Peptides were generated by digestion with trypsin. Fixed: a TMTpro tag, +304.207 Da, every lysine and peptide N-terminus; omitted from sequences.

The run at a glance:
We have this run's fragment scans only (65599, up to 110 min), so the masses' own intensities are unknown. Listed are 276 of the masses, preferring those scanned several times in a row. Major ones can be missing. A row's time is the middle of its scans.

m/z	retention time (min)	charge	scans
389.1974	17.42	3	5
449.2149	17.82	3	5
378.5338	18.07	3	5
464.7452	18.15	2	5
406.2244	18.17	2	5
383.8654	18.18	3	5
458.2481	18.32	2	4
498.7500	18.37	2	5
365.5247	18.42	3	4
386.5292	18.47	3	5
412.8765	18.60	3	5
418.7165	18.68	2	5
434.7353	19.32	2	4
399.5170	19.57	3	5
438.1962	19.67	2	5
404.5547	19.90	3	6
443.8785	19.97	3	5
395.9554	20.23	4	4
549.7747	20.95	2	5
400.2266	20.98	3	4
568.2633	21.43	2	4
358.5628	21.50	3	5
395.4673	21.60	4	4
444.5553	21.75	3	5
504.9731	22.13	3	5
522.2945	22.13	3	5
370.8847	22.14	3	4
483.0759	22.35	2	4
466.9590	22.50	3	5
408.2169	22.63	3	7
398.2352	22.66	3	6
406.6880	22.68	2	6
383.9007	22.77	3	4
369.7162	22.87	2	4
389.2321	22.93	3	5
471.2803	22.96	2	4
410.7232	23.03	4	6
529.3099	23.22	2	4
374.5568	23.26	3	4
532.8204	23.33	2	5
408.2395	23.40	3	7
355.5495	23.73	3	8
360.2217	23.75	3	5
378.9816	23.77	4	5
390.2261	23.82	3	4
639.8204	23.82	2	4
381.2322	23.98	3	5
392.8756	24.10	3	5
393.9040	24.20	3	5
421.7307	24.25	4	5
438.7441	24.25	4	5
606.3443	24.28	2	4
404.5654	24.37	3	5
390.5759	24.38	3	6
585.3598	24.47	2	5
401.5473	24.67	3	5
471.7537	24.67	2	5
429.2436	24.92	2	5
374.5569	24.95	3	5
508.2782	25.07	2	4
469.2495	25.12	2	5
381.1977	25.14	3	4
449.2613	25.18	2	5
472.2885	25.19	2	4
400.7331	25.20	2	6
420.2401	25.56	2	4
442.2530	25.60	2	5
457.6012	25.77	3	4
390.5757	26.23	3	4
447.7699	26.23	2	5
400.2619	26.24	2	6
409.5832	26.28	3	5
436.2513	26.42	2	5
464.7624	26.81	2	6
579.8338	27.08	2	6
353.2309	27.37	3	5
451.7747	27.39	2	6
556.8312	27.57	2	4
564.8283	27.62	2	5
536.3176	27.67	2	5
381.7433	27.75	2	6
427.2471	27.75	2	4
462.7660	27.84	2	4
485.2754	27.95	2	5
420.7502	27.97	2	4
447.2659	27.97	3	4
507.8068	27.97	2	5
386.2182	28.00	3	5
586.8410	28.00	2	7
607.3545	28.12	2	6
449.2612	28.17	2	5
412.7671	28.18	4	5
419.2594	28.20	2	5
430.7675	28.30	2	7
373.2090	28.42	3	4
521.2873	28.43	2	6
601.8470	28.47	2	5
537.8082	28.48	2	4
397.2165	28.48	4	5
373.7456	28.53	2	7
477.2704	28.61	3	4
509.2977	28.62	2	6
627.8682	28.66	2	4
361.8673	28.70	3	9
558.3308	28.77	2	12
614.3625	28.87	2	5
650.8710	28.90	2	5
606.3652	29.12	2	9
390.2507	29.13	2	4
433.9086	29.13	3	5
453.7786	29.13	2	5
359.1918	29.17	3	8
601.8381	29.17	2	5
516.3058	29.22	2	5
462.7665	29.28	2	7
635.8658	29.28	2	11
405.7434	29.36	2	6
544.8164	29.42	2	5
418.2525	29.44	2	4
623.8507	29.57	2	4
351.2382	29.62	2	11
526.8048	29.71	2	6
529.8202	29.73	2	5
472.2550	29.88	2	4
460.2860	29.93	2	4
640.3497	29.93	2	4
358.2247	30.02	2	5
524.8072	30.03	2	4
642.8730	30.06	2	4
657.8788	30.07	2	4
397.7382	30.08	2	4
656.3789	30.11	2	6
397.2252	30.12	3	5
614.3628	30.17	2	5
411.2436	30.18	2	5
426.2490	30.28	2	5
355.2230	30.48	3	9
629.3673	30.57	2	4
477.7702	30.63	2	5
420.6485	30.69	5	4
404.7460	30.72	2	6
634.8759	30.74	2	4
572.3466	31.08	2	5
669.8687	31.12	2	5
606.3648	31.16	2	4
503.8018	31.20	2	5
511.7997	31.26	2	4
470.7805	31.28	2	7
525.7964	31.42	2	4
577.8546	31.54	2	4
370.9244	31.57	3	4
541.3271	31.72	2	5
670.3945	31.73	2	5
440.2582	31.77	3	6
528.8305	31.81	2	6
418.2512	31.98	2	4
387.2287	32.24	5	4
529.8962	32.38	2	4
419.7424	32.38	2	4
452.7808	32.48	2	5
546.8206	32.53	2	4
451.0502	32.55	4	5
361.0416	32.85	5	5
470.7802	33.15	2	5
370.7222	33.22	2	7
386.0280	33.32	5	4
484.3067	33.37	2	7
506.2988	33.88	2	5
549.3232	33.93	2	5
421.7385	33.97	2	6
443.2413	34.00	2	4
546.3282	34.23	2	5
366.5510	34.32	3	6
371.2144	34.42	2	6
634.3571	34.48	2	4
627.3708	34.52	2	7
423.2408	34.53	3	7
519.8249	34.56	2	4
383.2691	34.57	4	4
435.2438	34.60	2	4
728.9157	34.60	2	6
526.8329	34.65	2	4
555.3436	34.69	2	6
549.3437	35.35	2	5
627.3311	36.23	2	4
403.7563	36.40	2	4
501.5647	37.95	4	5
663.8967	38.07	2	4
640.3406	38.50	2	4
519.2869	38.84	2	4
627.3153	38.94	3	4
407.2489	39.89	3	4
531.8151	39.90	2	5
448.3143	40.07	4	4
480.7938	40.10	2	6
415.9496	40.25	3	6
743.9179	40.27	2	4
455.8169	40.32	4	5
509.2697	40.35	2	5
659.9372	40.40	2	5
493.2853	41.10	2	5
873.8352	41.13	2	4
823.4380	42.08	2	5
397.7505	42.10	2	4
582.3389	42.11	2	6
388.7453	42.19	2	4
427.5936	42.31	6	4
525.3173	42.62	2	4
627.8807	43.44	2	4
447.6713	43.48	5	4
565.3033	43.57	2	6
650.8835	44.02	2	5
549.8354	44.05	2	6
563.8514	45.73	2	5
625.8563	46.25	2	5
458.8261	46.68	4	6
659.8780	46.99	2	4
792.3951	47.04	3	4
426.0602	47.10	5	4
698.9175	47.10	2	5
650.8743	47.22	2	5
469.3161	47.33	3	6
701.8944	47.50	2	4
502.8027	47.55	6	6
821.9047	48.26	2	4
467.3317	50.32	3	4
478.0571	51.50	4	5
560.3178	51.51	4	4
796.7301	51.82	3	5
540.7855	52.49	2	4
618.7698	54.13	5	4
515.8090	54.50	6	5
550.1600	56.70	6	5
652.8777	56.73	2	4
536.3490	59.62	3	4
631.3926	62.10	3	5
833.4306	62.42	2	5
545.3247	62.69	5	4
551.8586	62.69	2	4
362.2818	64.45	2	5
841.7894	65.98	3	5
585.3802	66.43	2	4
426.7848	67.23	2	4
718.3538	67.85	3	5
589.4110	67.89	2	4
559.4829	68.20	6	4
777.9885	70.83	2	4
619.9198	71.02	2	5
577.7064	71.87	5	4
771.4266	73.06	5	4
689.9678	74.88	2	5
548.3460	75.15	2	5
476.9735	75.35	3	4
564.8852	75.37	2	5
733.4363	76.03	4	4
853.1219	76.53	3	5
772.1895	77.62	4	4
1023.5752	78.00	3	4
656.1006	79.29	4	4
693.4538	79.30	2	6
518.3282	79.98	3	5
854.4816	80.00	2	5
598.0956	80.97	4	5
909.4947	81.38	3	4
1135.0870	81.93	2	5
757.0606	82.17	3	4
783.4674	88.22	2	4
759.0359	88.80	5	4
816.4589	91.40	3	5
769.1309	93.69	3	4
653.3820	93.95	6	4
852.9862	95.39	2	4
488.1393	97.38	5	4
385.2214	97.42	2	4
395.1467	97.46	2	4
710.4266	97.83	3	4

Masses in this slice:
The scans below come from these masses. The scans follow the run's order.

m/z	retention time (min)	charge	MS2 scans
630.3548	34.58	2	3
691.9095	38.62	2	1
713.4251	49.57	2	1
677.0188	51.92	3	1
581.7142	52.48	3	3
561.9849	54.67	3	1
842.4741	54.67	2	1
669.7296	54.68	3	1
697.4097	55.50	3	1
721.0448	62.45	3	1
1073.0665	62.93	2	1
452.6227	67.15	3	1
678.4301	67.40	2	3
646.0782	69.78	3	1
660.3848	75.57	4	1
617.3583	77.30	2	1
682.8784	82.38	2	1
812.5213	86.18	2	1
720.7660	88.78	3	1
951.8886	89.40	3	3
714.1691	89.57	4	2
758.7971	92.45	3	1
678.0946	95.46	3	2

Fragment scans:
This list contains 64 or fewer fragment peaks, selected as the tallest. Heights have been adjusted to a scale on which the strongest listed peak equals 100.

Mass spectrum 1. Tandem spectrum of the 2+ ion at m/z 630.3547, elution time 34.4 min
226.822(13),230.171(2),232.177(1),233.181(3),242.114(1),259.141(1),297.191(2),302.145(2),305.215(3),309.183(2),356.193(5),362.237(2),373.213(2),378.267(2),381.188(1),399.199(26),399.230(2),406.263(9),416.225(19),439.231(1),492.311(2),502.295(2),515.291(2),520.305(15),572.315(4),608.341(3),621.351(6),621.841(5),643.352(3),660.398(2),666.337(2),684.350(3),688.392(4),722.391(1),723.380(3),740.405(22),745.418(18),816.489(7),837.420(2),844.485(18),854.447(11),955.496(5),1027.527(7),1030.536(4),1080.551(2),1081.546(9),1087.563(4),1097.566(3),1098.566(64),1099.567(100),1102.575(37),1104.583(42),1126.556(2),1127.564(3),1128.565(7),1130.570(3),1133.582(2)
Candidate peptides:
1) TNPAGVPGSR (confident)
Peak assignments: {"399.199": "y4-NH3", "740.405": "y8", "416.225": "y4", "745.418": "b5", "844.485": "b6", "520.305": "b2", "854.447": "y9", "406.263": "b1", "816.489": "a6", "621.351": "precursor-H2O 2+", "621.841": "precursor-NH3 2+", "572.315": "y6", "688.392": "b4", "305.215": "whole tag", "723.380": "y8-NH3", "643.352": "y7", "837.420": "y9-NH3", "502.295": "b2-H2O", "492.311": "a2", "660.398": "a4", "378.267": "a1", "302.145": "y3-NH3", "515.291": "y5", "242.114": "int. PGS", "722.391": "y8-H2O"}

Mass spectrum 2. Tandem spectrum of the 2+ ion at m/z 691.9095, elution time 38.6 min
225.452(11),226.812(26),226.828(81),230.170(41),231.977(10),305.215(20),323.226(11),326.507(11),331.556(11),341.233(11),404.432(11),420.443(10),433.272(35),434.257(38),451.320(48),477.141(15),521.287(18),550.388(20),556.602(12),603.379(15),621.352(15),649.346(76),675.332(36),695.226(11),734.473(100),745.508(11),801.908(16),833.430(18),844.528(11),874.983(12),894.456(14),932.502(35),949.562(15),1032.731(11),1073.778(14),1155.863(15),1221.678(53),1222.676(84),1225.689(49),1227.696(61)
Candidate peptides:
1) ESQPSVK (fairly confident)
Peak assignments: {"734.473": "y4", "649.346": "b3", "451.320": "y1", "434.257": "b1", "932.502": "b6", "305.215": "whole tag", "550.388": "y2", "833.430": "b5", "521.287": "b2", "949.562": "y6", "621.352": "a3", "844.528": "y5-H2O"}

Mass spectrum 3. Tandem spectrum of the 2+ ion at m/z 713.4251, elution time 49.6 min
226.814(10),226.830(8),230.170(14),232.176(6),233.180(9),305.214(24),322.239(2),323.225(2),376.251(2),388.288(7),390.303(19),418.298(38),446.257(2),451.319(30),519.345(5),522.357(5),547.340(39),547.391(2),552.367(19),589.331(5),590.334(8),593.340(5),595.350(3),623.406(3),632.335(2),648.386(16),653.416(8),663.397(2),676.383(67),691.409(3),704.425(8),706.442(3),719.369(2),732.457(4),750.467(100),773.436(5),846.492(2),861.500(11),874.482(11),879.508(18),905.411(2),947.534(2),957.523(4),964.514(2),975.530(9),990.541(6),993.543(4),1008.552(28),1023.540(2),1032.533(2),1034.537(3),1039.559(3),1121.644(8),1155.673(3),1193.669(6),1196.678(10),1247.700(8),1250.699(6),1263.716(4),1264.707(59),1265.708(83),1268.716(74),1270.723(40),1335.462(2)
Candidate peptides:
1) LEEPTTK (confident)
Peak assignments: {"750.467": "y4", "676.383": "b3", "547.340": "b2", "418.298": "b1", "451.319": "y1", "1008.552": "y6", "305.214": "whole tag", "552.367": "y2", "390.303": "a1", "879.508": "y5", "648.386": "a3", "861.500": "y5-H2O", "874.482": "b5", "975.530": "b6", "653.416": "y3", "704.425": "precursor-H2O 2+", "990.541": "y6-H2O", "519.345": "a2", "773.436": "b4", "732.457": "y4-H2O", "957.523": "b6-H2O", "846.492": "a5", "947.534": "a6"}

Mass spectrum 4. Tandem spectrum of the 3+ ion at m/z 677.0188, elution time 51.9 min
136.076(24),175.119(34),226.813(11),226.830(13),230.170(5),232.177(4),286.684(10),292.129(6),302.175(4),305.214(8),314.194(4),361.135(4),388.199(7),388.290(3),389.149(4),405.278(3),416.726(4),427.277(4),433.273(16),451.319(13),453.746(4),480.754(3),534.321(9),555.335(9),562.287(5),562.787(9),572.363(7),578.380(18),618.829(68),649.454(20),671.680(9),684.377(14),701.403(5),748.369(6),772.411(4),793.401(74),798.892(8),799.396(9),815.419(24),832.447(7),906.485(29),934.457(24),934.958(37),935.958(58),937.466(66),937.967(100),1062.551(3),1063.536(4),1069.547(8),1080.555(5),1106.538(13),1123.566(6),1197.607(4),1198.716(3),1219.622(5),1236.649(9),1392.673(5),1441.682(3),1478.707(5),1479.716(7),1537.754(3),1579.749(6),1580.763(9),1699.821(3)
Candidate peptides:
1) QTSGDLYQMEQIRR (confident)
Peak assignments: {"793.401": "b5", "618.829": "y9 2+", "175.119": "y1", "906.485": "b6", "815.419": "y6-NH3", "136.076": "Imm-Y", "433.273": "b1", "684.377": "y5-NH3", "1106.538": "y8-NH3", "286.684": "y4 2+", "555.335": "y4-NH3", "799.396": "y13 2+ M+1", "1580.763": "y13-NH3 M+1", "534.321": "b2", "1236.649": "y9", "1069.547": "b7", "798.892": "y13 2+", "305.214": "whole tag", "832.447": "y6", "572.363": "y4", "1479.716": "y12-NH3 M+1", "1579.749": "y13-NH3", "292.129": "int. YQ", "1123.566": "y8", "748.369": "y12 2+", "701.403": "y5", "562.287": "y8 2+", "1478.707": "y12-NH3", "1219.622": "y9-NH3", "389.149": "int. QME", "314.194": "y2-NH3", "1197.607": "b8", "427.277": "y3-NH3", "361.135": "int. TSGD", "416.726": "y6 2+", "480.754": "y7 2+", "405.278": "a1"}

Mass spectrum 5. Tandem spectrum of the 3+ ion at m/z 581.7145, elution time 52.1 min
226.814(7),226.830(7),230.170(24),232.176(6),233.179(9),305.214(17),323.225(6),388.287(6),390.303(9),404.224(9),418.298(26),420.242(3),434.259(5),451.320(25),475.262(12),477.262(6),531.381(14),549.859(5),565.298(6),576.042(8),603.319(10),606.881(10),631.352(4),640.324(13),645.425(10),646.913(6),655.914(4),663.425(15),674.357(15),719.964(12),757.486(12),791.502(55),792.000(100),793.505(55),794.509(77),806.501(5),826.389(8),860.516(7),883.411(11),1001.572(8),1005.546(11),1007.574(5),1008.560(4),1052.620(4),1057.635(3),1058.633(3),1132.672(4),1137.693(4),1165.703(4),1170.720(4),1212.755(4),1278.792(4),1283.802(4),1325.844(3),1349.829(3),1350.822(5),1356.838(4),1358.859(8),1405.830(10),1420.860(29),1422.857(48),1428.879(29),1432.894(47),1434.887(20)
Candidate peptides:
1) LLNSQKK (confident)
Peak assignments: {"418.298": "b1", "451.320": "y1", "305.214": "whole tag", "663.425": "y6 2+", "531.381": "b2", "606.881": "y5 2+", "645.425": "b3", "390.303": "a1", "576.042": "precursor-NH3 3+", "860.516": "b5", "646.913": "b6 2+", "549.859": "y4 2+", "1212.755": "y5", "1325.844": "y6"}

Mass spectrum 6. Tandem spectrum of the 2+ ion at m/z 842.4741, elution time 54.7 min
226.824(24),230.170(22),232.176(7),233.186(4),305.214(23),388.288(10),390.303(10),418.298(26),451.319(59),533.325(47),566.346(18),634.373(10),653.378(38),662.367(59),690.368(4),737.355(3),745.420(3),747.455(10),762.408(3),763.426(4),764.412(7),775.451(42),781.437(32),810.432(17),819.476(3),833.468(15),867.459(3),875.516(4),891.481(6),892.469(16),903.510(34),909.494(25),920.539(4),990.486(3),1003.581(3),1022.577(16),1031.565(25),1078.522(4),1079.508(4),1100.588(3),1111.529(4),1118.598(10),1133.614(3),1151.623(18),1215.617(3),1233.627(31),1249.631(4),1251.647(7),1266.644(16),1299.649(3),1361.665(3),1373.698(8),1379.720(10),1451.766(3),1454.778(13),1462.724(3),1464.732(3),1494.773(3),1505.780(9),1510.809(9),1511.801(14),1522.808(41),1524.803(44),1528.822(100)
Candidate peptides:
1) LDEIQQSDK (confident)
Peak assignments: {"451.319": "y1", "662.367": "b3", "533.325": "b2", "775.451": "b4", "653.378": "y3", "903.510": "b5", "781.437": "y4", "1233.627": "b8", "418.298": "b1", "909.494": "y5", "1031.565": "b6", "305.214": "whole tag", "1151.623": "y7", "566.346": "y2", "1022.577": "y6", "892.469": "y5-NH3", "1266.644": "y8", "833.468": "precursor-H2O 2+", "747.455": "a4", "1118.598": "b7", "634.373": "a3", "390.303": "a1", "764.412": "y4-NH3", "891.481": "y5-H2O", "875.516": "a5", "1249.631": "y8-NH3", "763.426": "y4-H2O", "1133.614": "y7-H2O", "1215.617": "b8-H2O", "1100.588": "b7-H2O"}

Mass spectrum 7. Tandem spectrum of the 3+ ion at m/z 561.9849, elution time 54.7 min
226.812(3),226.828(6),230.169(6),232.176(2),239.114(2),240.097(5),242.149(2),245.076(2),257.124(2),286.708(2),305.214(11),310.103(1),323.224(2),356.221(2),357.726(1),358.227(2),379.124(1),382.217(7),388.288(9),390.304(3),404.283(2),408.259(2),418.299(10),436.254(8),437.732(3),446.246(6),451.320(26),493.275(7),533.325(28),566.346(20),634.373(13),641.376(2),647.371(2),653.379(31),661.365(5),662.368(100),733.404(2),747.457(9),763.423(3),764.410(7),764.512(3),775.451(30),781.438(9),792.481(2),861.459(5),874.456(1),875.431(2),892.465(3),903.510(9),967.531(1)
The same neutral mass as scan 6, at another charge and at about the same time. The peaks in common include scan 6's b2, b3, b4, b5, y1, y2, y3 and y4.
Candidate peptides:
1) LDEIQQSDK (confident)
Peak assignments: {"662.368": "b3", "653.379": "y3", "775.451": "b4", "533.325": "b2", "451.320": "y1", "566.346": "y2", "634.373": "a3", "305.214": "whole tag", "418.299": "b1", "781.438": "y4", "903.510": "b5", "747.457": "a4", "764.410": "y4-NH3", "382.217": "y4-H2O 2+", "446.246": "y5-H2O 2+", "763.423": "y4-H2O", "892.465": "y5-NH3", "390.304": "a1", "257.124": "int. QQ", "242.149": "int. IQ", "245.076": "int. DE"}

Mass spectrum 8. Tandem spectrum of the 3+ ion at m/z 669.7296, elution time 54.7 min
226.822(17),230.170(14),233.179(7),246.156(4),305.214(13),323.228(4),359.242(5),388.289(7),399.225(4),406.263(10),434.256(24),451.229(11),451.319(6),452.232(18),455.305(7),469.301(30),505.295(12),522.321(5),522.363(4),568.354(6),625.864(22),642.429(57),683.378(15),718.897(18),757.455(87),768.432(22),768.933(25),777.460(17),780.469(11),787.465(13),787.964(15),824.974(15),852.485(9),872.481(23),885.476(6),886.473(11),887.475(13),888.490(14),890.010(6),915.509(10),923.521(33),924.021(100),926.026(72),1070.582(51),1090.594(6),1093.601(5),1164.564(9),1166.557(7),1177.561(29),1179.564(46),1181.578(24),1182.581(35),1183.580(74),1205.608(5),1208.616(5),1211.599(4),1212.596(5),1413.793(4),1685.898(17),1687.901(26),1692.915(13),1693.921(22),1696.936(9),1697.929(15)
Candidate peptides:
1) EAKPTN[Deamidated]DAVLIAR (confident)
Peak assignments: {"757.455": "y7", "642.429": "y6", "1070.582": "y10", "469.301": "b3 2+", "768.933": "b9 2+ M+1", "434.256": "b1", "872.481": "y8", "625.864": "b6 2+", "768.432": "b9 2+", "718.897": "b8 2+", "787.964": "y12 2+ M+1", "824.974": "b10 2+", "683.378": "b7 2+", "787.465": "y12 2+", "305.214": "whole tag", "505.295": "b2", "406.263": "a1", "568.354": "b5 2+", "359.242": "y3", "246.156": "y2", "399.225": "int. DAVL"}

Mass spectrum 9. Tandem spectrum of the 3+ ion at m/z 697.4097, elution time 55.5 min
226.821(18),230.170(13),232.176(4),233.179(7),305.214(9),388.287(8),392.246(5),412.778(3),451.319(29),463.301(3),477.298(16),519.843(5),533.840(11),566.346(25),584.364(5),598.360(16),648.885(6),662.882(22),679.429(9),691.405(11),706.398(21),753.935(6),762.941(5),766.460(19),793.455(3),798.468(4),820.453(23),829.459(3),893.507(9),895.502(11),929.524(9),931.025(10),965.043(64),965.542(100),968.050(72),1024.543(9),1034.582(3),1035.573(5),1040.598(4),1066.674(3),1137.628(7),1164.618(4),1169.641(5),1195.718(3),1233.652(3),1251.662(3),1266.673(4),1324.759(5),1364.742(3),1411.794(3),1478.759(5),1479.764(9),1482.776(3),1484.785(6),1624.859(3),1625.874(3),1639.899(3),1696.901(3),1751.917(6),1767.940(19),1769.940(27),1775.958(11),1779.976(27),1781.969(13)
Candidate peptides:
1) SKELEESIDK (confident)
Peak assignments: {"451.319": "y1", "566.346": "y2", "820.453": "b9 2+", "662.882": "b6 2+", "706.398": "b7 2+", "766.460": "y4", "477.298": "b3 2+", "598.360": "b5 2+", "533.840": "b4 2+", "691.405": "precursor-H2O 3+", "895.502": "y5", "305.214": "whole tag", "679.429": "y3", "1024.543": "y6", "1137.628": "y7", "753.935": "b8-H2O 2+", "762.941": "b8 2+", "392.246": "b1", "1324.759": "b6", "1266.673": "y8", "1411.794": "b7", "1639.899": "b9", "412.778": "b2 2+", "1066.674": "b4", "1195.718": "b5"}

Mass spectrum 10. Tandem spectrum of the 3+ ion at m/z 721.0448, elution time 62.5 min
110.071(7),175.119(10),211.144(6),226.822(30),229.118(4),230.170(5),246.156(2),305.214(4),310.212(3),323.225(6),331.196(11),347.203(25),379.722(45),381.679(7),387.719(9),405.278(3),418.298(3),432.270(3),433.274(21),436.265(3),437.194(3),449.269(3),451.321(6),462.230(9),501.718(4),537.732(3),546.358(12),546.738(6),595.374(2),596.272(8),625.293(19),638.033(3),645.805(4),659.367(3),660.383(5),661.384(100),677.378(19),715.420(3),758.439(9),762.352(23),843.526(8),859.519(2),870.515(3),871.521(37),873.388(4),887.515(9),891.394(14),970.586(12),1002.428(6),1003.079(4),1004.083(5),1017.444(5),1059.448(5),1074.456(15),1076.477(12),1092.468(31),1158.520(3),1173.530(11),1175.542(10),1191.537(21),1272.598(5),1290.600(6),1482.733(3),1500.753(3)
Candidate peptides: unknown

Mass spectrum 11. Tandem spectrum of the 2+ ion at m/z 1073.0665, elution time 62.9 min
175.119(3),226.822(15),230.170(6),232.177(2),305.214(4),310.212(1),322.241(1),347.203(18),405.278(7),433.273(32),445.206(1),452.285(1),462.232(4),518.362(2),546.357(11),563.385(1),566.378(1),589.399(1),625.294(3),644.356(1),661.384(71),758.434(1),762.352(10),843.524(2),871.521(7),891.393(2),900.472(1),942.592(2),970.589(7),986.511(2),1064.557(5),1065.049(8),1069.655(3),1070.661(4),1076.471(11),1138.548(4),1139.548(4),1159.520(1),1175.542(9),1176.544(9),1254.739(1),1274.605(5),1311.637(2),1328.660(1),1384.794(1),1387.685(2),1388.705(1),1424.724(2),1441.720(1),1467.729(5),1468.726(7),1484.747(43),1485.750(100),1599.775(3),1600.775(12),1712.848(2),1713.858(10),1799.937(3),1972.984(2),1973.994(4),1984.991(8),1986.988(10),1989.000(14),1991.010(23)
Candidate peptides:
1) QLDPLVVGQEHYDTAR (confident)
Peak assignments: {"661.384": "b3", "1484.747": "y13", "433.273": "b1", "347.203": "y3", "546.357": "b2", "1076.471": "y9", "762.352": "y6", "1176.544": "y10 M+1", "1175.542": "y10", "1468.726": "y13-NH3 M+1", "970.589": "b6", "871.521": "b5", "405.278": "a1", "1064.557": "precursor-NH3 2+", "1274.605": "y11", "1467.729": "y13-NH3", "305.214": "whole tag", "462.232": "y4", "1070.661": "b7 M+1", "1599.775": "y14", "625.294": "y5", "1069.655": "b7", "175.119": "y1", "518.362": "a2", "843.524": "a5", "891.393": "y7", "942.592": "a6", "1712.848": "y15", "1387.685": "y12", "758.434": "b4", "310.212": "int. PLV", "1254.739": "b9", "445.206": "y4-NH3", "644.356": "b3-NH3"}

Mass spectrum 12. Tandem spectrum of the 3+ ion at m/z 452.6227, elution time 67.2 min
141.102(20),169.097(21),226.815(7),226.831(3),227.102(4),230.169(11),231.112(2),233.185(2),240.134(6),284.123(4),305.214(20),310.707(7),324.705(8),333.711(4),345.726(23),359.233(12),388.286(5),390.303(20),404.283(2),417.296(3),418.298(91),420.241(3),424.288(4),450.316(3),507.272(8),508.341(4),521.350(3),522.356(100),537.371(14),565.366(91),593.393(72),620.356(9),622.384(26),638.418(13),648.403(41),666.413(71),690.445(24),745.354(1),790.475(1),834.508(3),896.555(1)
Candidate peptides:
1) LFTPAAK (fairly confident)
Peak assignments: {"522.356": "y2", "418.298": "b1", "565.366": "b2", "593.393": "y3", "666.413": "b3", "648.403": "b3-H2O", "690.445": "y4", "345.726": "y4 2+", "169.097": "int. PA", "141.102": "int. PA-CO", "305.214": "whole tag", "390.303": "a1", "537.371": "a2", "638.418": "a3", "240.134": "int. PAA", "834.508": "b5"}

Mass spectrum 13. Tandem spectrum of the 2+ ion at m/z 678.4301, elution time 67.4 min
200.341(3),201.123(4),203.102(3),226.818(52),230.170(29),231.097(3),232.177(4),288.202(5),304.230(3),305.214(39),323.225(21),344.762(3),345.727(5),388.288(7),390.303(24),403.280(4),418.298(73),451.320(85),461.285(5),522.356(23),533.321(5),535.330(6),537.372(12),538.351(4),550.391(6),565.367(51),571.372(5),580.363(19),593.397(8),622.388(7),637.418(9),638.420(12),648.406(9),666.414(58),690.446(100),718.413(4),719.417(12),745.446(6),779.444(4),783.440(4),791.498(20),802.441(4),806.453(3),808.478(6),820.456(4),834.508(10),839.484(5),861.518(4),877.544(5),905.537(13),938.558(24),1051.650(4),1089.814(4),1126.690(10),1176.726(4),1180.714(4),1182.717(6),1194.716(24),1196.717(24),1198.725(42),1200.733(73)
The same neutral mass as scan 12, at another charge and at about the same time. Shared peaks include scan 12's b1, b2, b3, b5, y2, y3, y4 and y4 2+.
Candidate peptides:
1) LFTPAAK (confident)
Peak assignments: {"690.446": "y4", "451.320": "y1", "418.298": "b1", "666.414": "b3", "565.367": "b2", "305.214": "whole tag", "938.558": "y6", "390.303": "a1", "522.356": "y2", "791.498": "y5", "905.537": "b6", "638.420": "a3", "537.372": "a2", "834.508": "b5", "648.406": "b3-H2O", "593.397": "y3", "877.544": "a6", "345.727": "y4 2+"}

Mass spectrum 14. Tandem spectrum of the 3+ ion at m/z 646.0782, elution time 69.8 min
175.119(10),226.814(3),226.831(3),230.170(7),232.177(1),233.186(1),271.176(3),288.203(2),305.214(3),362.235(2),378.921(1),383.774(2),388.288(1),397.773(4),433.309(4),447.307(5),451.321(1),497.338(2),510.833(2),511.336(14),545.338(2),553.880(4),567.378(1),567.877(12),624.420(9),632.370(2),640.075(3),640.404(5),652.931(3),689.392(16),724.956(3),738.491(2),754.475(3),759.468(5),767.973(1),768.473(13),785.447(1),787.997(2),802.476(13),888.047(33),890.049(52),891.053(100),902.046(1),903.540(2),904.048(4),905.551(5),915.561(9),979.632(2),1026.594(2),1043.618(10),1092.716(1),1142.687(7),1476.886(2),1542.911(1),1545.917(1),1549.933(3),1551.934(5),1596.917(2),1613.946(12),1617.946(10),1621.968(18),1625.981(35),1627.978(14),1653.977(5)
Candidate peptides:
1) GKVQLLGSGSILR (confident)
Peak assignments: {"689.392": "y7", "511.336": "b4 2+", "768.473": "b10 2+", "802.476": "y8", "567.877": "b5 2+", "175.119": "y1", "1043.618": "y10", "915.561": "y9", "624.420": "b6 2+", "1142.687": "y11", "759.468": "b10-H2O 2+", "447.307": "b3 2+", "640.404": "precursor-NH3 3+", "397.773": "b2 2+", "652.931": "b7 2+", "724.956": "b9 2+", "305.214": "whole tag", "640.075": "precursor-H2O 3+", "271.176": "y2-NH3", "632.370": "y6", "545.338": "y5", "1026.594": "y10-NH3", "362.235": "b1", "787.997": "y12 2+", "288.203": "y2", "785.447": "y8-NH3"}

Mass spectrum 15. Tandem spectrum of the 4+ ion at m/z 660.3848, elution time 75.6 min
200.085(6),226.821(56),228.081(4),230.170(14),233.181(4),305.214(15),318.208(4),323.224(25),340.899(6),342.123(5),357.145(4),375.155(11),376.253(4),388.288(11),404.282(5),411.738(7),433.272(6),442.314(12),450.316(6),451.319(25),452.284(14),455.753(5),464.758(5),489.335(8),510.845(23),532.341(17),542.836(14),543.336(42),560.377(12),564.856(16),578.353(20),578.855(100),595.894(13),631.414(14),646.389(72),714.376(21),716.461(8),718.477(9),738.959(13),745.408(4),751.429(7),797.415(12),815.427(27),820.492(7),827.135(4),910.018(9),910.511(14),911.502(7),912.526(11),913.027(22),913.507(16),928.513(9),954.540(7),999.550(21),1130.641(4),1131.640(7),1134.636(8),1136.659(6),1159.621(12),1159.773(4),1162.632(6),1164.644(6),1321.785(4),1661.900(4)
Candidate peptides:
1) FFDTLAYSQAAVHKK (confident)
Peak assignments: {"815.427": "b4", "451.319": "y1", "510.845": "y3 2+", "999.550": "b6", "714.376": "b3", "305.214": "whole tag", "452.284": "b1", "631.414": "y6 2+", "595.894": "y5 2+", "738.959": "y8 2+", "560.377": "y4 2+", "797.415": "b4-H2O", "442.314": "y2 2+", "928.513": "b5", "820.492": "y9 2+", "340.899": "y3 3+"}

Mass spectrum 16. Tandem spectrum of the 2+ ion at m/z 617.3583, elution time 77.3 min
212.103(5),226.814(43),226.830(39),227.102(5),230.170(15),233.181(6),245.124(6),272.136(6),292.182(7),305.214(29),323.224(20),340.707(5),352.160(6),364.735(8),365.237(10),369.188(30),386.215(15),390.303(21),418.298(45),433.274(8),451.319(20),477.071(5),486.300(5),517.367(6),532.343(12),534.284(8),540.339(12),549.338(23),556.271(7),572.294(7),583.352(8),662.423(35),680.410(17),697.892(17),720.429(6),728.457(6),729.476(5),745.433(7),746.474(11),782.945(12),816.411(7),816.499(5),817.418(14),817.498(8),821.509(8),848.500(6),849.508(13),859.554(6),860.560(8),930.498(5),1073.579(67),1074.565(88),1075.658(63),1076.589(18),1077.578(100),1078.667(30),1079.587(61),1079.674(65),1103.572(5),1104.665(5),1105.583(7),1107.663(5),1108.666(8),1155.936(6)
Candidate peptides:
1) IMLWPNR (fairly confident)
Peak assignments: {"418.298": "b1", "662.423": "b3", "369.188": "y3-NH3", "305.214": "whole tag", "549.338": "b2", "390.303": "a1", "386.215": "y3", "816.411": "y6", "572.294": "y4", "848.500": "b4", "272.136": "y2-NH3"}

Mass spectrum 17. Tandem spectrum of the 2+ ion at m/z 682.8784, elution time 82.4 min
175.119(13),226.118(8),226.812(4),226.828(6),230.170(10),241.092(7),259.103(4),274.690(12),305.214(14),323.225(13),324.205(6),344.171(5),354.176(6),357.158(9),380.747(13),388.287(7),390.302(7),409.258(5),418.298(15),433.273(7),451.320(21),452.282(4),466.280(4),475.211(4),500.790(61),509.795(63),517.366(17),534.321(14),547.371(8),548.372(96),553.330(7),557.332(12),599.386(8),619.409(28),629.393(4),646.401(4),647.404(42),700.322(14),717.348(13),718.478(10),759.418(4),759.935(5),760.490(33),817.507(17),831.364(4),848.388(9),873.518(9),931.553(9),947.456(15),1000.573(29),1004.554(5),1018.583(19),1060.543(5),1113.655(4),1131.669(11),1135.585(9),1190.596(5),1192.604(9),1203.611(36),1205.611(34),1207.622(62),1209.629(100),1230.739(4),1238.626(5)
Candidate peptides:
1) LVMPQMWR (fairly confident)
Peak assignments: {"517.366": "b2", "418.298": "b1", "947.456": "y7", "305.214": "whole tag", "700.322": "y5-NH3", "717.348": "y5", "175.119": "y1", "848.388": "y6", "873.518": "b5", "390.302": "a1", "344.171": "y2-NH3", "1004.554": "b6", "831.364": "y6-NH3", "475.211": "y3-NH3"}
Probably co-isolated: QTLLGNSLVVVAPK/3 at m/z 683.10, with y1 451.320, b2 534.321, y2 548.372, y3 619.409, b3 647.404, y4 718.478, b4 760.490, b5 817.507, b6 931.553, b7 1018.583, b8 1131.669, b9 1230.739

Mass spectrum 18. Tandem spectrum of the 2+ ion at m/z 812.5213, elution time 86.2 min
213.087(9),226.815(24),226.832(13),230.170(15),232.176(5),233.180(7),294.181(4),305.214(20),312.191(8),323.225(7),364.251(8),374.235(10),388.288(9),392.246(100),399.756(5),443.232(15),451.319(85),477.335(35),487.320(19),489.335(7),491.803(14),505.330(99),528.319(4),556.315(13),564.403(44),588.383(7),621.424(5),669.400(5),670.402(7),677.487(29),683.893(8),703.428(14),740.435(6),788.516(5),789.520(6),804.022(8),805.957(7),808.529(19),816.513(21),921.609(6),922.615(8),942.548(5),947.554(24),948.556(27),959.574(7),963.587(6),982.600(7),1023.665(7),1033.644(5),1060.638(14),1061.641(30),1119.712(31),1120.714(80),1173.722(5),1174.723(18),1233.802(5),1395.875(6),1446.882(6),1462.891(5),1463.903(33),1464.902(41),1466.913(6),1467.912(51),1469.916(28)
Candidate peptides:
1) SIPTLMIIK (confident)
Peak assignments: {"392.246": "b1", "505.330": "b2", "451.319": "y1", "564.403": "y2", "477.335": "a2", "1119.712": "y7", "677.487": "y3", "948.556": "b6 M+1", "947.554": "b6", "816.513": "b5", "305.214": "whole tag", "487.320": "b2-H2O", "808.529": "y4", "443.232": "int. PTLM", "1060.638": "b7", "703.428": "b4", "556.315": "int. PTLMI", "312.191": "int. IPT", "364.251": "a1", "921.609": "y5", "1173.722": "b8", "669.400": "int. PTLMII", "788.516": "a5", "294.181": "int. IPT-H2O"}

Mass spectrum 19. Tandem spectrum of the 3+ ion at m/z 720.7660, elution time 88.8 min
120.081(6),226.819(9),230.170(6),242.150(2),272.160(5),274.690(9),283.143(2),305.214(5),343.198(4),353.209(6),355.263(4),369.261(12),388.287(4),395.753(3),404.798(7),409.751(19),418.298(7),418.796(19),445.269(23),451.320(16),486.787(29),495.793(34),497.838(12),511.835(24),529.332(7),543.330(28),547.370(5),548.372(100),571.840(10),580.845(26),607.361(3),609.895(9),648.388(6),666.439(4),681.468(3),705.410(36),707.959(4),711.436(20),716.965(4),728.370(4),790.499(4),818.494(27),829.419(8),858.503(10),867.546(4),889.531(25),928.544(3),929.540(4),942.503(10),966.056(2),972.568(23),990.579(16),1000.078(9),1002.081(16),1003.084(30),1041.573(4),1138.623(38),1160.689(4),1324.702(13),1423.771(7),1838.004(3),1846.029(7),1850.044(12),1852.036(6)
Candidate peptides:
1) KVWPVLTFAFTSR (confident)
Peak assignments: {"1138.623": "y10", "511.835": "b3 2+", "418.796": "b2 2+", "1324.702": "y11", "369.261": "b1 2+", "942.503": "y8", "609.895": "b5 2+", "829.419": "y7", "1423.771": "y12", "120.081": "Imm-F", "305.214": "whole tag", "1041.573": "y9", "728.370": "y6", "790.499": "b8 2+", "716.965": "b7 2+", "707.959": "b7-H2O 2+", "666.439": "b6 2+"}
Probably co-isolated: LTEGIATLGAAFYPK/3 at m/z 720.76, with y1 451.320, y2 548.372, b3 648.388, b4 705.410, y3 711.436, b5 818.494, y4 858.503, b6 889.531, y5 929.540, b7 990.579, b9 1160.689

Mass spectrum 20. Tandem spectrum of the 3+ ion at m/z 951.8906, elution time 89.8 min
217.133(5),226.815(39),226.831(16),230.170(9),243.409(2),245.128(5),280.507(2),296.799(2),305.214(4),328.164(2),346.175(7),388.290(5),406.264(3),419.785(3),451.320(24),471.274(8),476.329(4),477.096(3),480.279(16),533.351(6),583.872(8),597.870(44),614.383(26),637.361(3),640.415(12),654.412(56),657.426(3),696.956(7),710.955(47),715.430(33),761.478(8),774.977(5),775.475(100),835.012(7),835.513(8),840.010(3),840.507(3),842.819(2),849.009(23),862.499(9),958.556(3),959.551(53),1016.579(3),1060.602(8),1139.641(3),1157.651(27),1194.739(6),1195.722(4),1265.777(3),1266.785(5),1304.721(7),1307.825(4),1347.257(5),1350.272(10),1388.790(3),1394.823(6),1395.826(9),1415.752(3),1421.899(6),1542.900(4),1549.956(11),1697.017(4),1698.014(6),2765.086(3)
Candidate peptides:
1) TKLNELLEFPTPFTYK (confident)
Peak assignments: {"775.475": "b8 2+", "654.412": "b6 2+", "959.551": "y5", "710.955": "b7 2+", "597.870": "b5 2+", "715.430": "y3", "1157.651": "y7", "614.383": "y2", "451.320": "y1", "849.009": "b9 2+", "480.279": "y5 2+", "1549.956": "b8", "862.499": "y4", "1060.602": "y6", "471.274": "y5-H2O 2+", "346.175": "int. FPT", "1304.721": "y8", "1194.739": "b5", "1698.014": "b9 M+1", "533.351": "b4 2+", "245.128": "int. FP", "217.133": "int. FP-CO", "1697.017": "b9", "305.214": "whole tag", "1307.825": "b6", "476.329": "b3 2+", "840.507": "b9-H2O 2+ M+1", "840.010": "b9-H2O 2+", "419.785": "b2 2+", "1139.641": "y7-H2O", "1415.752": "y9-H2O", "406.264": "b1", "328.164": "int. FPT-H2O"}

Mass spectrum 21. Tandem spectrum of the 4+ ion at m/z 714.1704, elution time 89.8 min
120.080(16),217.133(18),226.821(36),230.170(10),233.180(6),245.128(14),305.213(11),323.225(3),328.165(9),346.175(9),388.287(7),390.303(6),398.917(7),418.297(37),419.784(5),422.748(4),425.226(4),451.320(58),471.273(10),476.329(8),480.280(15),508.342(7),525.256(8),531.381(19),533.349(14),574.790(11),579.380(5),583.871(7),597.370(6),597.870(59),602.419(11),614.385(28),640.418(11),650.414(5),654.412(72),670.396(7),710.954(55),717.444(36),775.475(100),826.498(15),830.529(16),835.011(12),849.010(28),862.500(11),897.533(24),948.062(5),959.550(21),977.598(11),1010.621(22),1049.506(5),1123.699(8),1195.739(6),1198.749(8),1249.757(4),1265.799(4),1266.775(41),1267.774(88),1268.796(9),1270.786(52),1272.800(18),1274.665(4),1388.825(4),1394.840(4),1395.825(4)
The same neutral mass as scan 20, in a different charge state and at about the same time. The peaks in common include that scan's b7 2+, b8 2+, b9 2+, y1, y2, y4, y5 and y5 2+.
Candidate peptides:
1) TKLNELLEFPTPFTYK (confident)
Peak assignments: {"775.475": "b8 2+", "654.412": "b6 2+", "597.870": "b5 2+", "451.320": "y1", "710.954": "b7 2+", "614.385": "y2", "849.010": "b9 2+", "897.533": "b10 2+", "959.550": "y5", "217.133": "int. FP-CO", "120.080": "Imm-F", "480.280": "y5 2+", "245.128": "int. FP", "533.349": "b4 2+", "862.500": "y4", "305.213": "whole tag", "471.273": "y5-H2O 2+", "346.175": "int. FPT", "328.165": "int. FPT-H2O", "476.329": "b3 2+", "419.784": "b2 2+", "948.062": "b11 2+", "422.748": "y4-H2O 2+"}

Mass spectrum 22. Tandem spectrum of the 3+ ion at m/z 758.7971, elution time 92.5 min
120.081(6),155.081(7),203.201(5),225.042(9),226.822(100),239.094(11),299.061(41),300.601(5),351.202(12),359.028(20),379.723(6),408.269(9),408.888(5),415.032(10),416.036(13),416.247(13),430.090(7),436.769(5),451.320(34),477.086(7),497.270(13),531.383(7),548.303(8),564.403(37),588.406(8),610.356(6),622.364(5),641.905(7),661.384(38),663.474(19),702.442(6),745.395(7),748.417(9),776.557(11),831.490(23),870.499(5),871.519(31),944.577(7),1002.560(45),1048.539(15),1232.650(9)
Candidate peptides:
1) ENLPLMPGLTQLVLK (confident)
Peak assignments: {"1002.560": "b6", "661.384": "b3", "564.403": "y2", "451.320": "y1", "871.519": "b5", "663.474": "y3", "497.270": "int. PGLTQ", "776.557": "y4", "548.303": "b2", "610.356": "int. PGLTQL", "702.442": "y10 2+"}

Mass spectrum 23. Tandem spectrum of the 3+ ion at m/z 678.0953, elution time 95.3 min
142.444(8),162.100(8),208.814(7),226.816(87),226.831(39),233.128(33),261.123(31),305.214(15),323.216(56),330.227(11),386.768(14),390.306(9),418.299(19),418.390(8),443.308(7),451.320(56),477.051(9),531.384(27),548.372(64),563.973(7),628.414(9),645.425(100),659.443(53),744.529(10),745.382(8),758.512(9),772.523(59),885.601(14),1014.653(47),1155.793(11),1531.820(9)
Candidate peptides:
1) LLQLLEPYLPPK (confident)
Peak assignments: {"645.425": "y3", "548.372": "y2", "772.523": "b4", "323.216": "y3 2+", "451.320": "y1", "659.443": "b3", "1014.653": "b6", "233.128": "int. PY-CO", "261.123": "int. PY", "531.384": "b2", "418.299": "b1", "305.214": "whole tag", "744.529": "a4", "390.306": "a1", "758.512": "y4"}

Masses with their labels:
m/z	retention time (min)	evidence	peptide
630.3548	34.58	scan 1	TNPAGVPGSR
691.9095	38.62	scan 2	ESQPSVK
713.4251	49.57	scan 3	LEEPTTK
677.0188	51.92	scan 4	QTSGDLYQMEQIRR
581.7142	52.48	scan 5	LLNSQKK
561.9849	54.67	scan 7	LDEIQQSDK
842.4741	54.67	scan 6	LDEIQQSDK
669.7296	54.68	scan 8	EAKPTN[Deamidated]DAVLIAR
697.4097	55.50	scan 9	SKELEESIDK
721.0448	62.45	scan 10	unlabelled
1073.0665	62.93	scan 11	QLDPLVVGQEHYDTAR
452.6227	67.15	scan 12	LFTPAAK
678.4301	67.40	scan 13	LFTPAAK
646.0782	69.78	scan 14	GKVQLLGSGSILR
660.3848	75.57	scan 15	FFDTLAYSQAAVHKK
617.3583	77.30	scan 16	IMLWPNR
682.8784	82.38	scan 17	LVMPQMWR
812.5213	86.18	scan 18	SIPTLMIIK
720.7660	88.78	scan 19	KVWPVLTFAFTSR
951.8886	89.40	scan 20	TKLNELLEFPTPFTYK
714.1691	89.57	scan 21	TKLNELLEFPTPFTYK
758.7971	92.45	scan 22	ENLPLMPGLTQLVLK
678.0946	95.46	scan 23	LLQLLEPYLPPK